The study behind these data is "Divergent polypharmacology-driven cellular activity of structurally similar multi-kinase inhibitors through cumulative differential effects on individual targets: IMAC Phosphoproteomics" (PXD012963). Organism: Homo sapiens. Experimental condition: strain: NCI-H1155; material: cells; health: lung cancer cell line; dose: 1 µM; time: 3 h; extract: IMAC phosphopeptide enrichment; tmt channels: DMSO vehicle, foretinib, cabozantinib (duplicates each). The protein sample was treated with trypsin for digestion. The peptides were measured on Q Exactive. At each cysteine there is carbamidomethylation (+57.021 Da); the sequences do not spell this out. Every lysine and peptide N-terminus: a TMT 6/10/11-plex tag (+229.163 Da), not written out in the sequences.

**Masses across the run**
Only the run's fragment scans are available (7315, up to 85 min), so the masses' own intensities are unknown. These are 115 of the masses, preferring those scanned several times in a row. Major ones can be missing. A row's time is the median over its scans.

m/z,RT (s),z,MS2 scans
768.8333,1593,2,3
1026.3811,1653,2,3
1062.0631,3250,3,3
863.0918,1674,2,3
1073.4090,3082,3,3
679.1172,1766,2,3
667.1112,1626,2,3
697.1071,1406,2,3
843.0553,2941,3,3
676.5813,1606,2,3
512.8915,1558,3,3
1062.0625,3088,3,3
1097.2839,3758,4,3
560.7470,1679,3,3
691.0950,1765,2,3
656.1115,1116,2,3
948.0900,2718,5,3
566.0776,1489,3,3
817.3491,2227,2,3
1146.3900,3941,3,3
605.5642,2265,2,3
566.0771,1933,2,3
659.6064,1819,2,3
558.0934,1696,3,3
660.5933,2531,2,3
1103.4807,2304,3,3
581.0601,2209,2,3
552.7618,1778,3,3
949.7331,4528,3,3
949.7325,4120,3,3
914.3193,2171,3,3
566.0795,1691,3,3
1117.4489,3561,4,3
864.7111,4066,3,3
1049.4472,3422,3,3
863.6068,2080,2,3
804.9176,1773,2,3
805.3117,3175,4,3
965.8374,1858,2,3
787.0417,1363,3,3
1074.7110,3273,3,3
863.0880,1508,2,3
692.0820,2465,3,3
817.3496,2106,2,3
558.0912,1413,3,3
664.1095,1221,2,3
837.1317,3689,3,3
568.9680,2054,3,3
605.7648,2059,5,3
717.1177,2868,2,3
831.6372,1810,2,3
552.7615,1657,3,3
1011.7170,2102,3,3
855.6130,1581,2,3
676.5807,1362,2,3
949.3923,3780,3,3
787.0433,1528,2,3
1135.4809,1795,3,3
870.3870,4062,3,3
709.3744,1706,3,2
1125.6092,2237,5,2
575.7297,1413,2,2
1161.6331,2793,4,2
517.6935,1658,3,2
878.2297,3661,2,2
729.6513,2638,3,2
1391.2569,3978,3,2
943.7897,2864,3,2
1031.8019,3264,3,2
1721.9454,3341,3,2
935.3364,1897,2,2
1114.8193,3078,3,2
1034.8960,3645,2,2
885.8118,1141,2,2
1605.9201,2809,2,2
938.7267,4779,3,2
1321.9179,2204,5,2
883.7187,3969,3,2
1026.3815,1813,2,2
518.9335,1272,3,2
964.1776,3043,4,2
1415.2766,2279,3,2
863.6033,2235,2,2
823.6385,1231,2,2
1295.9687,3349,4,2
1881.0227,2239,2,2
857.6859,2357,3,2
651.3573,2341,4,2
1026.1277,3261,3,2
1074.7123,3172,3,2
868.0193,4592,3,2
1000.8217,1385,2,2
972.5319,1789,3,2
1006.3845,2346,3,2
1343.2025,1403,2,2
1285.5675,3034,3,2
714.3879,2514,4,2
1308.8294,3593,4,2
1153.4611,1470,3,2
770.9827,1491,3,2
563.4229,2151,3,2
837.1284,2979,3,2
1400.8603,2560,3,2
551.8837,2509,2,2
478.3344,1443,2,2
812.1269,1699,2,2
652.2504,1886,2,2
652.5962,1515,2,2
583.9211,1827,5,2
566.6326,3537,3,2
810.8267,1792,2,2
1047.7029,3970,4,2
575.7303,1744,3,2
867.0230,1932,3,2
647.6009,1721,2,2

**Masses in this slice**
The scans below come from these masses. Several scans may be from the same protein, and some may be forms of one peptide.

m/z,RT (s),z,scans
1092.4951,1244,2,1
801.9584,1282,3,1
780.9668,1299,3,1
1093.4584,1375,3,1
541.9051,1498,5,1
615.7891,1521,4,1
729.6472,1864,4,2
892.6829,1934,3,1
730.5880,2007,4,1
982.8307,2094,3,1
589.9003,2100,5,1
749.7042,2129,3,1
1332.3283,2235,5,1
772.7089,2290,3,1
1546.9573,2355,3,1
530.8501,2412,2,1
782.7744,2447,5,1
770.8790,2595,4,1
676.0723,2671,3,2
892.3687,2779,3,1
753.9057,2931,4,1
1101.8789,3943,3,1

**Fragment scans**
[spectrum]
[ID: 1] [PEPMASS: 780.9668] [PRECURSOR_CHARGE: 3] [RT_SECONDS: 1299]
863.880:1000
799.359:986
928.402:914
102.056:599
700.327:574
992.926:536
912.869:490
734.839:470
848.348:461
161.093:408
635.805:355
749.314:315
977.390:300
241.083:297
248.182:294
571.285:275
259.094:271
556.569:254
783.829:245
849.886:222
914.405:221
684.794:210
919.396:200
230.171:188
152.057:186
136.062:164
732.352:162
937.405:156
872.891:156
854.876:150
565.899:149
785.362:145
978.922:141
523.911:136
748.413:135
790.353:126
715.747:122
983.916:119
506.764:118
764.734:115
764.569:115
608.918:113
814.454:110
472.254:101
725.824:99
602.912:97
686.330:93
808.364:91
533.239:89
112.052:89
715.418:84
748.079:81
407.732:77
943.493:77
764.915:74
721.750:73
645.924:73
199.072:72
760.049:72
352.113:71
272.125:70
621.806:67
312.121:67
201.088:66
Peptide call: RQYHES(ph)EEES(ph)EEEEAA (confidence 0.98)
Protein: Probable RNA-binding protein EIF1AD (EIF1AD, Q8N9N8)
Identified fragments: immonium E at 102.056, y2 at 161.093, tag ion at 230.171, y3-H2O at 272.125, b4(2+) at 407.732, b5(2+) at 472.254, b6-H3PO4(2+) at 506.764, b7-H3PO4(2+) at 571.285, b8-H3PO4(2+) at 635.805, b8(2+) at 684.794, b9-H3PO4(2+) at 700.327, b9(2+) at 749.314, b10-H3PO4(2+) at 783.829, b4 at 814.454, b11-H3PO4(2+) at 848.348, b12-H3PO4(2+) at 912.869, b5 at 943.493, b13-H3PO4(2+) at 977.390

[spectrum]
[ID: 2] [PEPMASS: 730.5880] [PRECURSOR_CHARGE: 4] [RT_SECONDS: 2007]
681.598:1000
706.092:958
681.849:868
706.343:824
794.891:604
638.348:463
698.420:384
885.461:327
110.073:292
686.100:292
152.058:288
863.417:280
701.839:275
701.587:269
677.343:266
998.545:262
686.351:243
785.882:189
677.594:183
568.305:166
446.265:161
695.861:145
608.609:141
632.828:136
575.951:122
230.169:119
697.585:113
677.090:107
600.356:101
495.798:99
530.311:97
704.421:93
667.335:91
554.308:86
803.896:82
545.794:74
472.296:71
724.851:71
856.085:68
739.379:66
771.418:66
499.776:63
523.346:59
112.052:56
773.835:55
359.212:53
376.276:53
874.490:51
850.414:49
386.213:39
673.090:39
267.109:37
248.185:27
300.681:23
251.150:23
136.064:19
Peptide call: EIQNGNLHES(ph)DSES(ph)VPRDFK (confidence 0.95) or EIQNGNLHES(ph)DS(ph)ESVPRDFK (confidence 0.05)
The site of the modification is ambiguous.
Protein: Kinectin (KTN1, Q86UP2)
Identified fragments (first sequence): immonium H at 110.073, tag ion at 230.169, b1 at 359.212, y1 at 376.276, y5(2+) at 446.265, b2 at 472.296, y6(2+) at 495.798, y2 at 523.346, y7-H3PO4(2+) at 530.311, b8(2+) at 568.305, b3 at 600.356, b9(2+) at 632.828, y9-H3PO4(2+) at 638.348, b10-H3PO4(2+) at 667.335, y10-H3PO4(2+) at 695.861, precursor-H3PO4(4+) at 706.092, precursor-H3PO4(4+) M+1 at 706.343, b11-H3PO4(2+) at 724.851, b5 at 771.418, b11(2+) at 773.835, y5-NH3 at 874.490, b6 at 885.461, b7 at 998.545

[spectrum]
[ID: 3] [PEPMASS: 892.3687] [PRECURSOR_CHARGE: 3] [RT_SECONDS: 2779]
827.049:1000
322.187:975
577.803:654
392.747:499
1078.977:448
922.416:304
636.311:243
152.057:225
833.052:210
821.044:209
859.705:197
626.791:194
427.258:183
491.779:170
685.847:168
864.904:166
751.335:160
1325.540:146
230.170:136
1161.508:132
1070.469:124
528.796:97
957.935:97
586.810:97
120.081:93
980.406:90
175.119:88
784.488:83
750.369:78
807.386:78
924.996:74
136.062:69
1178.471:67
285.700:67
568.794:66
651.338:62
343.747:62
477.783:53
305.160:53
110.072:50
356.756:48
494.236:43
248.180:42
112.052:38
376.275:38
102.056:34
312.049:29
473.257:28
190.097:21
Peptide call: LARVDS(ph)EGDFS(ph)ENDDAAGDFR (confidence 0.99)
Protein: A-kinase anchor protein 8 (AKAP8, O43823)
Identified fragments: immonium E at 102.056, immonium F at 120.081, y1 at 175.119, tag ion at 230.170, b3(2+) at 285.700, y2-NH3 at 305.160, y2 at 322.187, b5(2+) at 392.747, b6-H3PO4(2+) at 427.258, b7-H3PO4(2+) at 491.779, y4 at 494.236, b9-H3PO4(2+) at 577.803, b9(2+) at 626.791, y6 at 636.311, b10-H3PO4(2+) at 651.338, y7 at 751.335, b5 at 784.488, precursor-H3PO4(3+) at 859.705, y9 at 980.406, y11-H3PO4 at 1178.471, y12-H3PO4 at 1325.540

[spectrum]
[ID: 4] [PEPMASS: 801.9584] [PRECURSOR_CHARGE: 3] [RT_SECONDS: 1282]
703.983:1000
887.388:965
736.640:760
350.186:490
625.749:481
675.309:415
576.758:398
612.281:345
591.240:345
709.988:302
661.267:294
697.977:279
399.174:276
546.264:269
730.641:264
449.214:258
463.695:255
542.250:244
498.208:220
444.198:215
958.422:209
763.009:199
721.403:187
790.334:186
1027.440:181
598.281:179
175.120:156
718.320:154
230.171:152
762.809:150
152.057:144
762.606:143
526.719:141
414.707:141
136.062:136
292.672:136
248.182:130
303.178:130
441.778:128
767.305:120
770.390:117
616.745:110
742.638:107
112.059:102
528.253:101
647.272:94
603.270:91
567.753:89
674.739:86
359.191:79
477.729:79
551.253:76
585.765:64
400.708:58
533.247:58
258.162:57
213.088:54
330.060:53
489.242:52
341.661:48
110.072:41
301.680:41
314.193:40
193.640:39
Peptide call: RES(ph)DES(ph)GES(ph)APDEGGEGAR (confidence 0.99)
Protein: Autophagy-related protein 9A (ATG9A, Q7Z3C6)
Identified fragments: y1 at 175.120, b1(2+) at 193.640, tag ion at 230.171, b2(2+) at 258.162, b3-H3PO4(2+) at 292.672, y3 at 303.178, b3(2+) at 341.661, b4-H3PO4(2+) at 350.186, b4(2+) at 399.174, b5-H3PO4(2+) at 414.707, y9(2+) at 444.198, b5(2+) at 463.695, y5 at 489.242, b6-H3PO4(2+) at 498.208, b7-H3PO4(2+) at 526.719, y6-H2O at 528.253, y6 at 546.264, b8-H3PO4(2+) at 591.240, b9-H3PO4(2+) at 674.739, y7 at 675.309, y8 at 790.334, y9 at 887.388, y10 at 958.422, y11-H3PO4 at 1027.440

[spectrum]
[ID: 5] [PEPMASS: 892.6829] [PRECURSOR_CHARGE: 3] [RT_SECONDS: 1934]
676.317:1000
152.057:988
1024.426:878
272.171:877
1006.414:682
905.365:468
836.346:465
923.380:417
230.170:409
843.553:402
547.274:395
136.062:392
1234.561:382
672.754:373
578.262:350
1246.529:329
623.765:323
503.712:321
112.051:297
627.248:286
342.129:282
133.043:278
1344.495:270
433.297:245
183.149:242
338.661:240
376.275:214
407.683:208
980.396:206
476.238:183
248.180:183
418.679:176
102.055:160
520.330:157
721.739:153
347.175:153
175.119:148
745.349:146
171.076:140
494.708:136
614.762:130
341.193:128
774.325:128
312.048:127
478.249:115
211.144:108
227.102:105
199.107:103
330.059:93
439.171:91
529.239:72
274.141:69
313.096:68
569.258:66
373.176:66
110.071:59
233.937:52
Peptide call: DMAECSTPLPEDCS(ph)PTHS(ph)PR (confidence 0.95)
Protein: A-kinase anchor protein 13 (AKAP13, Q12802)
Identified fragments: immonium E at 102.055, immonium H at 110.071, immonium C(cam) at 133.043, y1 at 175.119, internal PL-CO at 183.149, internal TP at 199.107, internal PL at 211.144, internal PE at 227.102, tag ion at 230.170, y2 at 272.171, y3-H3PO4 at 341.193, internal PED at 342.129, y3 at 439.171, b2 at 476.238, y4-H3PO4 at 478.249, b3 at 547.274, y11-H3PO4(2+) at 672.754, b4 at 676.317, y11(2+) at 721.739, y6 at 774.325, b5 at 836.346, b6-H2O at 905.365, b6 at 923.380, b7-H2O at 1006.414, b7 at 1024.426, b9 at 1234.561, y11-H3PO4 at 1344.495

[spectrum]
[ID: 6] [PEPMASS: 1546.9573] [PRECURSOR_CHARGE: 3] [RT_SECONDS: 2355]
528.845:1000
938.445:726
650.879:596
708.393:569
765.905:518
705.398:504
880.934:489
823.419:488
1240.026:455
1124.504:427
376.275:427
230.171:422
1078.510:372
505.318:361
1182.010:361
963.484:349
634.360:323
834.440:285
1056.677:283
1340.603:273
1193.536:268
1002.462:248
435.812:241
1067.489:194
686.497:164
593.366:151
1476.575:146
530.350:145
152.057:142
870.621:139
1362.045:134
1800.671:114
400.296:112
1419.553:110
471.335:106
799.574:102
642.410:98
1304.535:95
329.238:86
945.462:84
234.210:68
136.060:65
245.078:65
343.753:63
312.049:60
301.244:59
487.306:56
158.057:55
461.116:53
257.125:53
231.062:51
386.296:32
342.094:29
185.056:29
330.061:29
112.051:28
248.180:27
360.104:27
Peptide call: VKLAADEDDDDDDEEDDDEDDDDDDFDDEEAEEK selected as M+1 (confidence 0.99)
Protein: Nucleophosmin (NPM1, P06748)
Identified fragments: tag ion at 230.171, internal DD at 231.062, internal DE at 245.078, a1 at 301.244, b1 at 329.238, internal DED-H2O at 342.094, b2(2+) at 343.753, internal DED at 360.104, y1 at 376.275, b3(2+) at 400.296, b4(2+) at 435.812, internal DDDD at 461.116, b5(2+) at 471.335, y2-H2O at 487.306, y2 at 505.318, b6(2+) at 528.845, b7(2+) at 593.366, y3 at 634.360, b8(2+) at 650.879, b2 at 686.497, y4 at 705.398, b9(2+) at 708.393, b10(2+) at 765.905, b3 at 799.574, b11(2+) at 823.419, y5 at 834.440, b4 at 870.621, b12(2+) at 880.934, b13(2+) at 938.445, y6 at 963.484, b6 at 1056.677, b15(2+) at 1067.489, y7 at 1078.510, y8 at 1193.536, b18(2+) at 1240.026, y9 at 1340.603

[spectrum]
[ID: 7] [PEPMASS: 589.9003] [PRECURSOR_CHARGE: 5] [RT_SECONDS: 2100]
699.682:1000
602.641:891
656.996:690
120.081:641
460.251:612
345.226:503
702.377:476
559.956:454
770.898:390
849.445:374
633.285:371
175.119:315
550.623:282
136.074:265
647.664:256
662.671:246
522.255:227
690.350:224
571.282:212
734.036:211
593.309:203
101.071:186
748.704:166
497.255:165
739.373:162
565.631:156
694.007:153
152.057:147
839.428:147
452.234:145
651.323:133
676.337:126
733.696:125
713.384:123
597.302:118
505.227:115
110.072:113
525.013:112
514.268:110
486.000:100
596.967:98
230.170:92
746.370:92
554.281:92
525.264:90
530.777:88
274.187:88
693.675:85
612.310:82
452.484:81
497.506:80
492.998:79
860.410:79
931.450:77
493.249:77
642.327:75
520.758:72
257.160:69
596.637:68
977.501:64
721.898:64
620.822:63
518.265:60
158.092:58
Peptide call: DCQLNAHKDHQYQFLEDAVR (confidence 0.99)
Protein: Transcription intermediary factor 1-beta (TRIM28, Q13263)
Identified fragments: immonium Q at 101.071, immonium H at 110.072, immonium F at 120.081, immonium Y at 136.074, y1-NH3 at 158.092, y1 at 175.119, tag ion at 230.170, y2-NH3 at 257.160, y2 at 274.187, y3 at 345.226, y4 at 460.251, b2 at 505.227, b9(3+) at 514.268, b10(3+) at 559.956, y5-H2O at 571.282, b11(3+) at 602.641, b3 at 633.285, b12(3+) at 656.996, b13(3+) at 699.682, y6 at 702.377, b8(2+) at 713.384, y16(3+) at 734.036, b4 at 746.370, b14(3+) at 748.704, b9(2+) at 770.898, b10(2+) at 839.428, y7 at 849.445, b5 at 860.410, b6 at 931.450, y8 at 977.501

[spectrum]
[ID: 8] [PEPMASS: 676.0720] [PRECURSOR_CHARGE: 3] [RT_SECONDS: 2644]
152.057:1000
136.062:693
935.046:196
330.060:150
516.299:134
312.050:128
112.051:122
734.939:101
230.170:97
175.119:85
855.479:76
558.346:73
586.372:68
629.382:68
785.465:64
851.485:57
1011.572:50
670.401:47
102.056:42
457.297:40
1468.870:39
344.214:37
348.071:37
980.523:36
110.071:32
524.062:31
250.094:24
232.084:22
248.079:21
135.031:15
Peptide call: NITPAEVGVLVGKDR (confidence 0.85)
Protein: Profilin-1 (PFN1, P07737)
Identified fragments: immonium E at 102.056, y1 at 175.119, tag ion at 230.170, b1 at 344.214, b2 at 457.297, b3 at 558.346, y9(2+) at 586.372, internal VGKD at 629.382, precursor-NH3(3+) at 670.401, y12(2+) at 734.939, y13(2+) at 785.465, b6 at 855.479, b8 at 1011.572, y12 at 1468.870

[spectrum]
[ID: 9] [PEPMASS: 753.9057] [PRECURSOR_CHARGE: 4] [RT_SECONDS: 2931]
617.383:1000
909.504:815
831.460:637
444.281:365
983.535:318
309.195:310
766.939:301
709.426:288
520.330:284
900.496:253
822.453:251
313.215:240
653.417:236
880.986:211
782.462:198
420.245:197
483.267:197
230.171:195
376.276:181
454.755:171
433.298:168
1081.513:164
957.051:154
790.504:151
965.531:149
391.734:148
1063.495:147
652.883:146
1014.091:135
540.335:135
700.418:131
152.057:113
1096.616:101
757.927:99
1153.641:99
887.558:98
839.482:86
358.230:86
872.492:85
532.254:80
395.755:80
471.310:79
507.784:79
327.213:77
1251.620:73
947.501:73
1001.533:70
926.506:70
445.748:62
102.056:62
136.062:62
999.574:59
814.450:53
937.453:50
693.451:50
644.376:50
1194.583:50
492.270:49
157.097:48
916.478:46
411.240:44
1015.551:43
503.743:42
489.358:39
Peptide call: QLS(ph)LEGSGLGVEDLKDNTPSGK selected as M+1 (confidence 0.99)
Protein: Synergin gamma (SYNRG, Q9UMZ2)
Identified fragments: immonium E at 102.056, internal GV at 157.097, tag ion at 230.171, y4(2+) at 309.195, b1 at 358.230, y1 at 376.276, y2 at 433.298, b2 at 471.310, y3 at 520.330, b3-H3PO4 at 540.335, y4 at 617.383, y8(2+) at 652.883, b4-H3PO4 at 653.417, y5-H2O at 700.418, y9(2+) at 709.426, y10-H2O(2+) at 757.927, y10(2+) at 766.939, b5-H3PO4 at 782.462, y11-H2O(2+) at 822.453, y11(2+) at 831.460, b6-H3PO4 at 839.482, y12(2+) at 880.986, y13-H2O(2+) at 900.496, y13(2+) at 909.504, b6 at 937.453, y7 at 947.501, b8-H3PO4 at 983.535, b8-H2O at 1063.495, b8 at 1081.513, b9-H3PO4 at 1096.616, b10-H3PO4 at 1153.641, b10 at 1251.620

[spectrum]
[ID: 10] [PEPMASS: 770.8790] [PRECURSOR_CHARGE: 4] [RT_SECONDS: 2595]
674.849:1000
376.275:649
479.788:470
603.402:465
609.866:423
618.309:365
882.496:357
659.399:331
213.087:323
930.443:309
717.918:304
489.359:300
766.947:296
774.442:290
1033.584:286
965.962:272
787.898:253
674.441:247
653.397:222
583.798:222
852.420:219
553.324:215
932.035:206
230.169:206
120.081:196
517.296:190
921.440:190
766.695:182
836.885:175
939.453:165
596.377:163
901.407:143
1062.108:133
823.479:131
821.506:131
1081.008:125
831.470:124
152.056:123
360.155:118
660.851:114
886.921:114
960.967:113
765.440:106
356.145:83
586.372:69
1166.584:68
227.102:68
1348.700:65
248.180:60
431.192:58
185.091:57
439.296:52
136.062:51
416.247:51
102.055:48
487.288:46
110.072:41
Peptide call: WAHAAREDS(ph)LPEESSAPDFANLK selected as M+1 (confidence 0.99)
Protein: Protein Shroom3 (SHROOM3, Q8TF72)
Identified fragments: immonium E at 102.055, immonium H at 110.072, immonium F at 120.081, internal PD-CO at 185.091, internal PD at 213.087, internal PE at 227.102, tag ion at 230.169, internal PEE at 356.145, internal PDF at 360.155, y1 at 376.275, b1 at 416.247, internal APDF at 431.192, b2 at 487.288, y2 at 489.359, y7(2+) at 517.296, b8(2+) at 583.798, y3-NH3 at 586.372, y3 at 603.402, b9-H3PO4(2+) at 618.309, y4 at 674.441, b10-H3PO4(2+) at 674.849, b12-H3PO4(2+) at 787.898, y5 at 821.506, b12(2+) at 836.885, b13-H3PO4(2+) at 852.420, b13(2+) at 901.407, b15-H3PO4(2+) at 939.453, y7 at 1033.584, b18-H3PO4(2+) at 1081.008, b8 at 1166.584, b10-H3PO4 at 1348.700

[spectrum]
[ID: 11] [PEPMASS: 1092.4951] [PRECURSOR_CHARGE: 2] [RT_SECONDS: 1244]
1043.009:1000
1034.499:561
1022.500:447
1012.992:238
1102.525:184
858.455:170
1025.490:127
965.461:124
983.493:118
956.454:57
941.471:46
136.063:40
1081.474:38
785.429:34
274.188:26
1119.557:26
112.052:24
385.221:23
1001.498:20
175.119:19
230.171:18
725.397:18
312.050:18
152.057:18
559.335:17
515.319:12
Peptide call: EREVDEDS(ph)EPEREVR selected as M+1 (confidence 0.99)
Protein: Ubiquitin carboxyl-terminal hydrolase 39 (USP39, Q53GS9)
Identified fragments: y1 at 175.119, tag ion at 230.171, y2 at 274.188, y3-H2O at 385.221, b2 at 515.319, y4 at 559.335, y6 at 785.429, b5 at 858.455, y8-H3PO4 at 983.493, precursor-H3PO4(2+) at 1043.009, y8 at 1081.474, b7 at 1102.525

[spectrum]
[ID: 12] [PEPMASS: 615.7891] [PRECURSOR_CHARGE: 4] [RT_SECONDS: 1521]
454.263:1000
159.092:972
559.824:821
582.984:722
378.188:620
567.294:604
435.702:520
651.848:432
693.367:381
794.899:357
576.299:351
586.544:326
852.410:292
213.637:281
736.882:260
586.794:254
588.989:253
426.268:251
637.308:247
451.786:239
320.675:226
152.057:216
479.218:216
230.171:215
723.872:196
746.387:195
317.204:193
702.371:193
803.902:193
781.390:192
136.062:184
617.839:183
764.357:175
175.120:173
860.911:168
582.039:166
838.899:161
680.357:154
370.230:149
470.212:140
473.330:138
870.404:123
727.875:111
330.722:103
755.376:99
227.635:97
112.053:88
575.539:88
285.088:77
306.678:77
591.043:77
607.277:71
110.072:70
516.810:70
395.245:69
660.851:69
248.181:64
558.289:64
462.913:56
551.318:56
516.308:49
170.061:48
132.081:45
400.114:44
Peptide call: SHWDDSTS(ph)DSELEKGAR selected as M+2 (confidence 0.60) or SHWDDST(ph)SDSELEKGAR selected as M+2 (confidence 0.20) or SHWDDS(ph)TSDSELEKGAR selected as M+2 (confidence 0.10) or SHWDDSTSDS(ph)ELEKGAR selected as M+2 (confidence 0.05)
The site of the modification is ambiguous.
Protein: Microtubule-associated protein 1A (MAP1A, P78559)
Identified fragments (first sequence): immonium H at 110.072, immonium W at 159.092, y1 at 175.120, b2(2+) at 227.635, tag ion at 230.171, b1 at 317.204, b3(2+) at 320.675, y4(2+) at 330.722, b4(2+) at 378.188, y5(2+) at 395.245, a2 at 426.268, b5(2+) at 435.702, y6(2+) at 451.786, b2 at 454.263, b6-H2O(2+) at 470.212, b6(2+) at 479.218, y7(2+) at 516.308, y7(2+) M+1 at 516.810, y8(2+) at 559.824, y10-H3PO4(2+) at 651.848, y11-H3PO4(2+) at 702.371, b4 at 755.376, y14-H3PO4(2+) at 860.911, b5 at 870.404

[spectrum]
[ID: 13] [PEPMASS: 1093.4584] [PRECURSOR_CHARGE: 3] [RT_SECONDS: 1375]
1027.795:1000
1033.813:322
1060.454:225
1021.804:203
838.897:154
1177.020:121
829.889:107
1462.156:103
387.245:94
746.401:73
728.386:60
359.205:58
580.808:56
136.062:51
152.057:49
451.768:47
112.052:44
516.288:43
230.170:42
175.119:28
Peptide call: GRSTDEY(ph)S(ph)EADEEEEEEEGKPSR selected as M+2 (confidence 0.40) or GRS(ph)TDEYS(ph)EADEEEEEEEGKPSR selected as M+2 (confidence 0.30) or GRST(ph)DEYS(ph)EADEEEEEEEGKPSR selected as M+2 (confidence 0.10) or GRS(ph)TDEY(ph)SEADEEEEEEEGKPSR selected as M+2 (confidence 0.05)
The site of the modification is ambiguous.
Protein: Remodeling and spacing factor 1 (RSF1, Q96T23)
Identified fragments (first sequence): y1 at 175.119, tag ion at 230.170, y3 at 359.205, y5(2+) at 387.245, y6(2+) at 451.768, y7(2+) at 516.288, y8(2+) at 580.808, b5-H2O at 728.386, b5 at 746.401, y12-H2O(2+) at 829.889, y12(2+) at 838.897

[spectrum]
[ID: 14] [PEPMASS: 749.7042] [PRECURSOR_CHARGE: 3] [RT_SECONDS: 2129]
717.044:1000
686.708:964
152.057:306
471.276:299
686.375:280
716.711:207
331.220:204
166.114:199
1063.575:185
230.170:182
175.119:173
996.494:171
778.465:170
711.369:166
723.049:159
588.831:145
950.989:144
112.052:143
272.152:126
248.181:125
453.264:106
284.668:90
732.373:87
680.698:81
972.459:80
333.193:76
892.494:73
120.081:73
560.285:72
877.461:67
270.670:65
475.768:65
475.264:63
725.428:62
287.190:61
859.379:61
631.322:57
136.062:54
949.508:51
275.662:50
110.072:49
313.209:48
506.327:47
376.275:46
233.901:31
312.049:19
Peptide call: GPSPPLNGNILSCS(ph)PDRR selected as M+1 (confidence 0.85) or GPSPPLNGNILS(ph)CSPDRR selected as M+1 (confidence 0.15)
The site of the modification is ambiguous.
Protein: Microtubule-associated protein 1A (MAP1A, P78559)
Identified fragments (first sequence): y2(2+) at 166.114, y1 at 175.119, tag ion at 230.170, y4(2+) at 272.152, b1 at 287.190, y2-H2O at 313.209, y2 at 331.220, b3-H2O at 453.264, b3 at 471.276, precursor-H3PO4(3+) at 716.711, precursor-H3PO4(3+) M+1 at 717.044, b6 at 778.465, y7-H3PO4 at 859.379, y8-H3PO4 at 972.459, b9 at 1063.575

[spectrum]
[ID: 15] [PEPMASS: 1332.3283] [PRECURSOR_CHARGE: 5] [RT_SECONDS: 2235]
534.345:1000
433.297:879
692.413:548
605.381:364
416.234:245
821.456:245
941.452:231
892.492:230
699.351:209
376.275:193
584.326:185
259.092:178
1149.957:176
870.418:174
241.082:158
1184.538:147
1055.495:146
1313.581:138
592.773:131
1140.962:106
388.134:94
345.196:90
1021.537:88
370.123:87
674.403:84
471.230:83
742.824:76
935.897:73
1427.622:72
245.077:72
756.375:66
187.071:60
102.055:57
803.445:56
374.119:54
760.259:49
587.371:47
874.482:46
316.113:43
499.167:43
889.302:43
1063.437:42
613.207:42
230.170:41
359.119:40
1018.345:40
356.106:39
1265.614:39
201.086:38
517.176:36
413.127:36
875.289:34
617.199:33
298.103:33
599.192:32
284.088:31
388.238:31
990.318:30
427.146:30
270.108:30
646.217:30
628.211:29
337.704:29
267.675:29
Peptide call: none found

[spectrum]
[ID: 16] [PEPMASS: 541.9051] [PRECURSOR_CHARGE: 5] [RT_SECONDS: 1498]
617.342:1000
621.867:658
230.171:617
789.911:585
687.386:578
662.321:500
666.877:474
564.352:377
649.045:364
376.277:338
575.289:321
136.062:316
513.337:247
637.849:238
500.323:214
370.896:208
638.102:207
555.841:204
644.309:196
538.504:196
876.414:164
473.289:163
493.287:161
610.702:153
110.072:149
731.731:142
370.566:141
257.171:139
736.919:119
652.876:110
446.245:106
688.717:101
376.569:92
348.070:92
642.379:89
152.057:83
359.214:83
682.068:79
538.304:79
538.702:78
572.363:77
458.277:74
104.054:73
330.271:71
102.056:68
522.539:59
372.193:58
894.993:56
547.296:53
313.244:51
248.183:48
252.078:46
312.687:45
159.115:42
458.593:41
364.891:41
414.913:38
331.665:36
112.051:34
Peptide call: ESESVDKVMDQKEHK (confidence 0.99)
Protein: Heterogeneous nuclear ribonucleoprotein D0 (HNRNPD, Q14103)
Identified fragments: immonium E at 102.056, immonium M at 104.054, immonium H at 110.072, tag ion at 230.171, y2(2+) at 257.171, y3-H2O(2+) at 312.687, b1 at 359.214, y1 at 376.277, y5(3+) at 376.569, y6(3+) at 414.913, b2 at 446.245, y7(3+) at 458.593, y4(2+) at 500.323, y2 at 513.337, precursor-H2O(5+) at 538.304, precursor-NH3(5+) at 538.504, precursor-NH3(5+) M+1 at 538.702, a3 at 547.296, y5-NH3(2+) at 555.841, y5(2+) at 564.352, internal VDK at 572.363, b3 at 575.289, y9(3+) at 610.702, b7(2+) at 617.342, y6(2+) at 621.867, y3 at 642.379, b4-H2O at 644.309, y10(3+) at 649.045, b4 at 662.321, b8(2+) at 666.877, y11(3+) at 682.068, y7(2+) at 687.386, b12(3+) at 688.717, b13(3+) at 731.731, y8(2+) at 736.919, b10(2+) at 789.911, b6 at 876.414

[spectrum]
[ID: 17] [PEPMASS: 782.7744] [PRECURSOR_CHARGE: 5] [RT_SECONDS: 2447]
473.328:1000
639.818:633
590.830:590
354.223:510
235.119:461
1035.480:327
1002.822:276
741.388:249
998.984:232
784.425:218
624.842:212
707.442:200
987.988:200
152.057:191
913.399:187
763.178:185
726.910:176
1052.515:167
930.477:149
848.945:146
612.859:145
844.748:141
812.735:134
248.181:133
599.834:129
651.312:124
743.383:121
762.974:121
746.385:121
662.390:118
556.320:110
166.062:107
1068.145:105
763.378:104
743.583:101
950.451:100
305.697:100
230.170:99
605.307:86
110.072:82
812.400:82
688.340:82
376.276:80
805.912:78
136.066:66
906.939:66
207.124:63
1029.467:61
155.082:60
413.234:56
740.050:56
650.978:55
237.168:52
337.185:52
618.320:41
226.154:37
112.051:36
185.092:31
Peptide call: IS(ph)ESVLRDS(ph)PPPHEDYEDEVFVRDPHPK selected as M+2 (confidence 0.55) or ISES(ph)VLRDS(ph)PPPHEDYEDEVFVRDPHPK selected as M+2 (confidence 0.40)
The site of the modification is ambiguous.
Protein: Protein Shroom3 (SHROOM3, Q8TF72)
Identified fragments (first sequence): immonium H at 110.072, internal PH-CO at 207.124, tag ion at 230.170, internal PH at 235.119, y2(2+) at 237.168, y3(2+) at 305.697, y4(2+) at 354.223, y1 at 376.276, y2 at 473.328, b8-H3PO4(2+) at 556.320, b8(2+) at 605.307, y8(2+) at 612.859, b9-H3PO4(2+) at 639.818, y9(2+) at 662.390, b10-H3PO4(2+) at 688.340, y4 at 707.442, y10(2+) at 726.910, y11(2+) at 784.425, y18(3+) at 812.400, y18(3+) M+1 at 812.735, y19(3+) at 844.748, y12(2+) at 848.945, y13(2+) at 930.477, y14(2+) at 987.988, b23(3+) at 1029.467, y15(2+) at 1052.515

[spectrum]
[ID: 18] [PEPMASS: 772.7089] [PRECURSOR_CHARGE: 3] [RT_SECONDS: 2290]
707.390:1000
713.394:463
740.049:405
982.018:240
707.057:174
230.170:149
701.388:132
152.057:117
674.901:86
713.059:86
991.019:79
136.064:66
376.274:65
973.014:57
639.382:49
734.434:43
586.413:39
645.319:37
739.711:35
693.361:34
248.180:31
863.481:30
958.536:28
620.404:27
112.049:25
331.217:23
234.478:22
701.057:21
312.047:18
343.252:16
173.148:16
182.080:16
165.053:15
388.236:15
Peptide call: TGMGS(ph)GS(ph)AGKEGGPFK selected as M+1 (confidence 0.90)
Protein: C2 domain-containing protein 5 (C2CD5, Q86YS7)
Identified fragments: tag ion at 230.170, b1 at 331.217, y1 at 376.274, b2 at 388.236, y8(2+) at 639.382, b5-H3PO4 at 645.319, y9(2+) at 674.901, y5 at 734.434, precursor-H3PO4(3+) at 739.711, precursor-H3PO4(3+) M+1 at 740.049, y6 at 863.481

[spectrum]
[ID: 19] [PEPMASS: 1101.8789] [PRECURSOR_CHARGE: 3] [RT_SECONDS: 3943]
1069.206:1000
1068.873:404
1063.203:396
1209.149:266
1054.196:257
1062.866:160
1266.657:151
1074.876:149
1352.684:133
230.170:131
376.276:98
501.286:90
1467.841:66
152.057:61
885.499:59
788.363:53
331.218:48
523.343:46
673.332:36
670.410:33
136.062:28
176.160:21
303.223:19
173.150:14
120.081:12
Peptide call: TTS(ph)GDDACNLTSFRPATLTVTNFFK selected as M+1 (confidence 0.75) or TT(ph)SGDDACNLTSFRPATLTVTNFFK selected as M+1 (confidence 0.10)
The site of the modification is ambiguous.
Protein: Dedicator of cytokinesis protein 7 (DOCK7, Q96N67)
Identified fragments (first sequence): immonium F at 120.081, tag ion at 230.170, a1 at 303.223, b1 at 331.218, y1 at 376.276, b3-H3PO4 at 501.286, y2 at 523.343, y3 at 670.410, b5-H3PO4 at 673.332, b6-H3PO4 at 788.363, y5 at 885.499, y19(2+) at 1209.149, y20(2+) at 1266.657, y22(2+) at 1352.684, y11 at 1467.841

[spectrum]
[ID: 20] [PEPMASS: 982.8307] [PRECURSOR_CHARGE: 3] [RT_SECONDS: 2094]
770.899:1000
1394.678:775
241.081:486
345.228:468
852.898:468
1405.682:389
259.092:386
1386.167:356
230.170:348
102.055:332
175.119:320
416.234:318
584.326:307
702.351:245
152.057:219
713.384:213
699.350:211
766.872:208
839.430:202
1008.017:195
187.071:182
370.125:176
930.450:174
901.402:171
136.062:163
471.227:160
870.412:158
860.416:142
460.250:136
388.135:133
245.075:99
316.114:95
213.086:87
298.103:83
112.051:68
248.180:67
Peptide call: DCQLNAHKDHQYQFLEDAVR selected as M+1 (confidence 0.90)
Protein: Transcription intermediary factor 1-beta (TRIM28, Q13263)
Identified fragments: immonium E at 102.055, y1 at 175.119, tag ion at 230.170, internal EDA-H2O at 298.103, internal EDA at 316.114, y3 at 345.228, y4 at 460.250, b8(2+) at 713.384, b9(2+) at 770.899, b10(2+) at 839.430, b5 at 860.416, y14(2+) at 1008.017, b19(2+) at 1386.167, y11 at 1405.682

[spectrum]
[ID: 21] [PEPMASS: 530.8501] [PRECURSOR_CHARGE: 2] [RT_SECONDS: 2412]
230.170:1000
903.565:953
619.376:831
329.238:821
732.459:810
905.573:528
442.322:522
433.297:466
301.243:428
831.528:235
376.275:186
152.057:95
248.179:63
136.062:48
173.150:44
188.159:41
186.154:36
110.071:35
Peptide call: no reliable match

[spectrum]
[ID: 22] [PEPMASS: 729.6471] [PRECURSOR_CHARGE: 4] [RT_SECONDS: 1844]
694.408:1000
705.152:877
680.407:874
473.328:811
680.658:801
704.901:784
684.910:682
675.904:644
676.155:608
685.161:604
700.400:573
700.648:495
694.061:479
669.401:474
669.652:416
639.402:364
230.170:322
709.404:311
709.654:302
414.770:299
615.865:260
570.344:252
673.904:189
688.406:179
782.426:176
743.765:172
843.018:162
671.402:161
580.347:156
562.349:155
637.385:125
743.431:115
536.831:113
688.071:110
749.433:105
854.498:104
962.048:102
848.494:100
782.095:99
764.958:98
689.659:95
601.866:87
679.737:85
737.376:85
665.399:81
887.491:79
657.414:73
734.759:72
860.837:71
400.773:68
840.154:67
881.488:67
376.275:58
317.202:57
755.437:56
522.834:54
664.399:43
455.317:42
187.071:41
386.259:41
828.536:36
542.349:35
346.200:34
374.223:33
Peptide call: SGPKPFSAPKPQTS(ph)PS(ph)PK selected as M+1 (confidence 0.85) or SGPKPFSAPKPQT(ph)SPS(ph)PK selected as M+1 (confidence 0.10)
The site of the modification is ambiguous.
Protein: Adenylyl cyclase-associated protein 1 (CAP1, Q01518)
Identified fragments (first sequence): tag ion at 230.170, b1 at 317.202, b2 at 374.223, y1 at 376.275, b4(2+) at 414.770, y2-H2O at 455.317, y2 at 473.328, b6(2+) at 536.831, y3-H3PO4 at 542.349, b10(3+) at 562.349, b7(2+) at 580.347, b8(2+) at 615.865, b12(3+) at 637.385, y4-H3PO4 at 639.402, precursor-H3PO4(4+) at 704.901, precursor-H3PO4(4+) M+1 at 705.152, y4 at 737.376, b4 at 828.536, b10(2+) at 843.018

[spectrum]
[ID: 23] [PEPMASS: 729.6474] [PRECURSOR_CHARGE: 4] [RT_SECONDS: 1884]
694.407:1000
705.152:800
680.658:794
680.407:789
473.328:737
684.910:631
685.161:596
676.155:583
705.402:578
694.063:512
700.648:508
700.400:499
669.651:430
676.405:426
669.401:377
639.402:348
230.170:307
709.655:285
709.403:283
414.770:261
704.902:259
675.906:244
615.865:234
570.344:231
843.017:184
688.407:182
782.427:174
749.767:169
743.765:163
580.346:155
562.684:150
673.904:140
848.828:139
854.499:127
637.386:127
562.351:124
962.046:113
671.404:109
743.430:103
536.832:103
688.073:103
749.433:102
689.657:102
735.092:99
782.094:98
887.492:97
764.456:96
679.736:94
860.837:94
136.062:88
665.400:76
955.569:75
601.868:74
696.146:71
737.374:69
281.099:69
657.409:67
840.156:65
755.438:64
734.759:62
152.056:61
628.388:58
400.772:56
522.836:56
Peptide call: SGPKPFSAPKPQTS(ph)PS(ph)PK selected as M+1 (confidence 0.55) or SGPKPFSAPKPQT(ph)SPS(ph)PK selected as M+1 (confidence 0.05)
The site of the modification is ambiguous.
Protein: Adenylyl cyclase-associated protein 1 (CAP1, Q01518), if the peptide is right
Identified fragments (first sequence): tag ion at 230.170, b4(2+) at 414.770, y2 at 473.328, b6(2+) at 536.832, b10(3+) at 562.351, b10(3+) M+1 at 562.684, b7(2+) at 580.346, b8(2+) at 615.865, b12(3+) at 637.386, y4-H3PO4 at 639.402, precursor-H3PO4(4+) at 704.902, precursor-H3PO4(4+) M+1 at 705.152, precursor-H3PO4(4+) M+2 at 705.402, y4 at 737.374, b10(2+) at 843.017, b12(2+) at 955.569

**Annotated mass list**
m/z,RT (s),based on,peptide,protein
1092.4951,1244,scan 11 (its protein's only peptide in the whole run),EREVDEDS(ph)EPEREVR selected as M+1,USP39 (rests on one peptide)
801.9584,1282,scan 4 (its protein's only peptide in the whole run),RES(ph)DES(ph)GES(ph)APDEGGEGAR,ATG9A (rests on one peptide)
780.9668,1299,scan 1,RQYHES(ph)EEES(ph)EEEEAA,EIF1AD
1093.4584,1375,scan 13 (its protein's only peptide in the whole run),GRSTDEY(ph)S(ph)EADEEEEEEEGKPSR selected as M+2 (site uncertain),RSF1 (rests on one peptide)
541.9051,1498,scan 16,ESESVDKVMDQKEHK,HNRNPD
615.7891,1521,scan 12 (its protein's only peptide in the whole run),SHWDDSTS(ph)DSELEKGAR selected as M+2 (site uncertain),MAP1A (rests on one peptide)
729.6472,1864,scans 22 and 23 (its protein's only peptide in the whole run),SGPKPFSAPKPQTS(ph)PS(ph)PK selected as M+1 (site uncertain),CAP1 (rests on one peptide)
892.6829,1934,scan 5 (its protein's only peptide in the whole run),DMAECSTPLPEDCS(ph)PTHS(ph)PR,AKAP13 (rests on one peptide)
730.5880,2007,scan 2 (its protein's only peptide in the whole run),EIQNGNLHES(ph)DSES(ph)VPRDFK (site uncertain),KTN1 (rests on one peptide)
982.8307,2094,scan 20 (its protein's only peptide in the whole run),DCQLNAHKDHQYQFLEDAVR selected as M+1,TRIM28 (rests on one peptide)
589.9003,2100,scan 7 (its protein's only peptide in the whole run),DCQLNAHKDHQYQFLEDAVR,TRIM28 (rests on one peptide)
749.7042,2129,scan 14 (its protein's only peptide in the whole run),GPSPPLNGNILSCS(ph)PDRR selected as M+1 (site uncertain),MAP1A (rests on one peptide)
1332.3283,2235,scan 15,unknown,-
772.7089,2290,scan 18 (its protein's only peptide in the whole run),TGMGS(ph)GS(ph)AGKEGGPFK selected as M+1,C2CD5 (rests on one peptide)
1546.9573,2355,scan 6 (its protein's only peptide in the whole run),VKLAADEDDDDDDEEDDDEDDDDDDFDDEEAEEK selected as M+1,NPM1 (rests on one peptide)
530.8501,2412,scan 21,unknown,-
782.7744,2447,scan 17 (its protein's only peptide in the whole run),IS(ph)ESVLRDS(ph)PPPHEDYEDEVFVRDPHPK selected as M+2 (site uncertain),SHROOM3 (rests on one peptide)
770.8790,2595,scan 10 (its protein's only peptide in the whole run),WAHAAREDS(ph)LPEESSAPDFANLK selected as M+1,SHROOM3 (rests on one peptide)
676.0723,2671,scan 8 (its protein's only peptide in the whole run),NITPAEVGVLVGKDR,PFN1 (rests on one peptide)
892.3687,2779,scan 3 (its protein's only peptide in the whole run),LARVDS(ph)EGDFS(ph)ENDDAAGDFR,AKAP8 (rests on one peptide)
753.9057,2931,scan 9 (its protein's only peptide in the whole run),QLS(ph)LEGSGLGVEDLKDNTPSGK selected as M+1,SYNRG (rests on one peptide)
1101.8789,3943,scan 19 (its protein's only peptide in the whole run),TTS(ph)GDDACNLTSFRPATLTVTNFFK selected as M+1 (site uncertain),DOCK7 (rests on one peptide)

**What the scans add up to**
- Scans 10 and 17: 2 peptides of Protein Shroom3 (SHROOM3, Q8TF72). These scans cover residues 1433-1455 and 1489-1516 of its 1996 residues.
- Scans 12 and 14: 2 peptides of Microtubule-associated protein 1A (MAP1A, P78559). These scans cover residues 2072-2089 and 2099-2115 of its 2803 residues.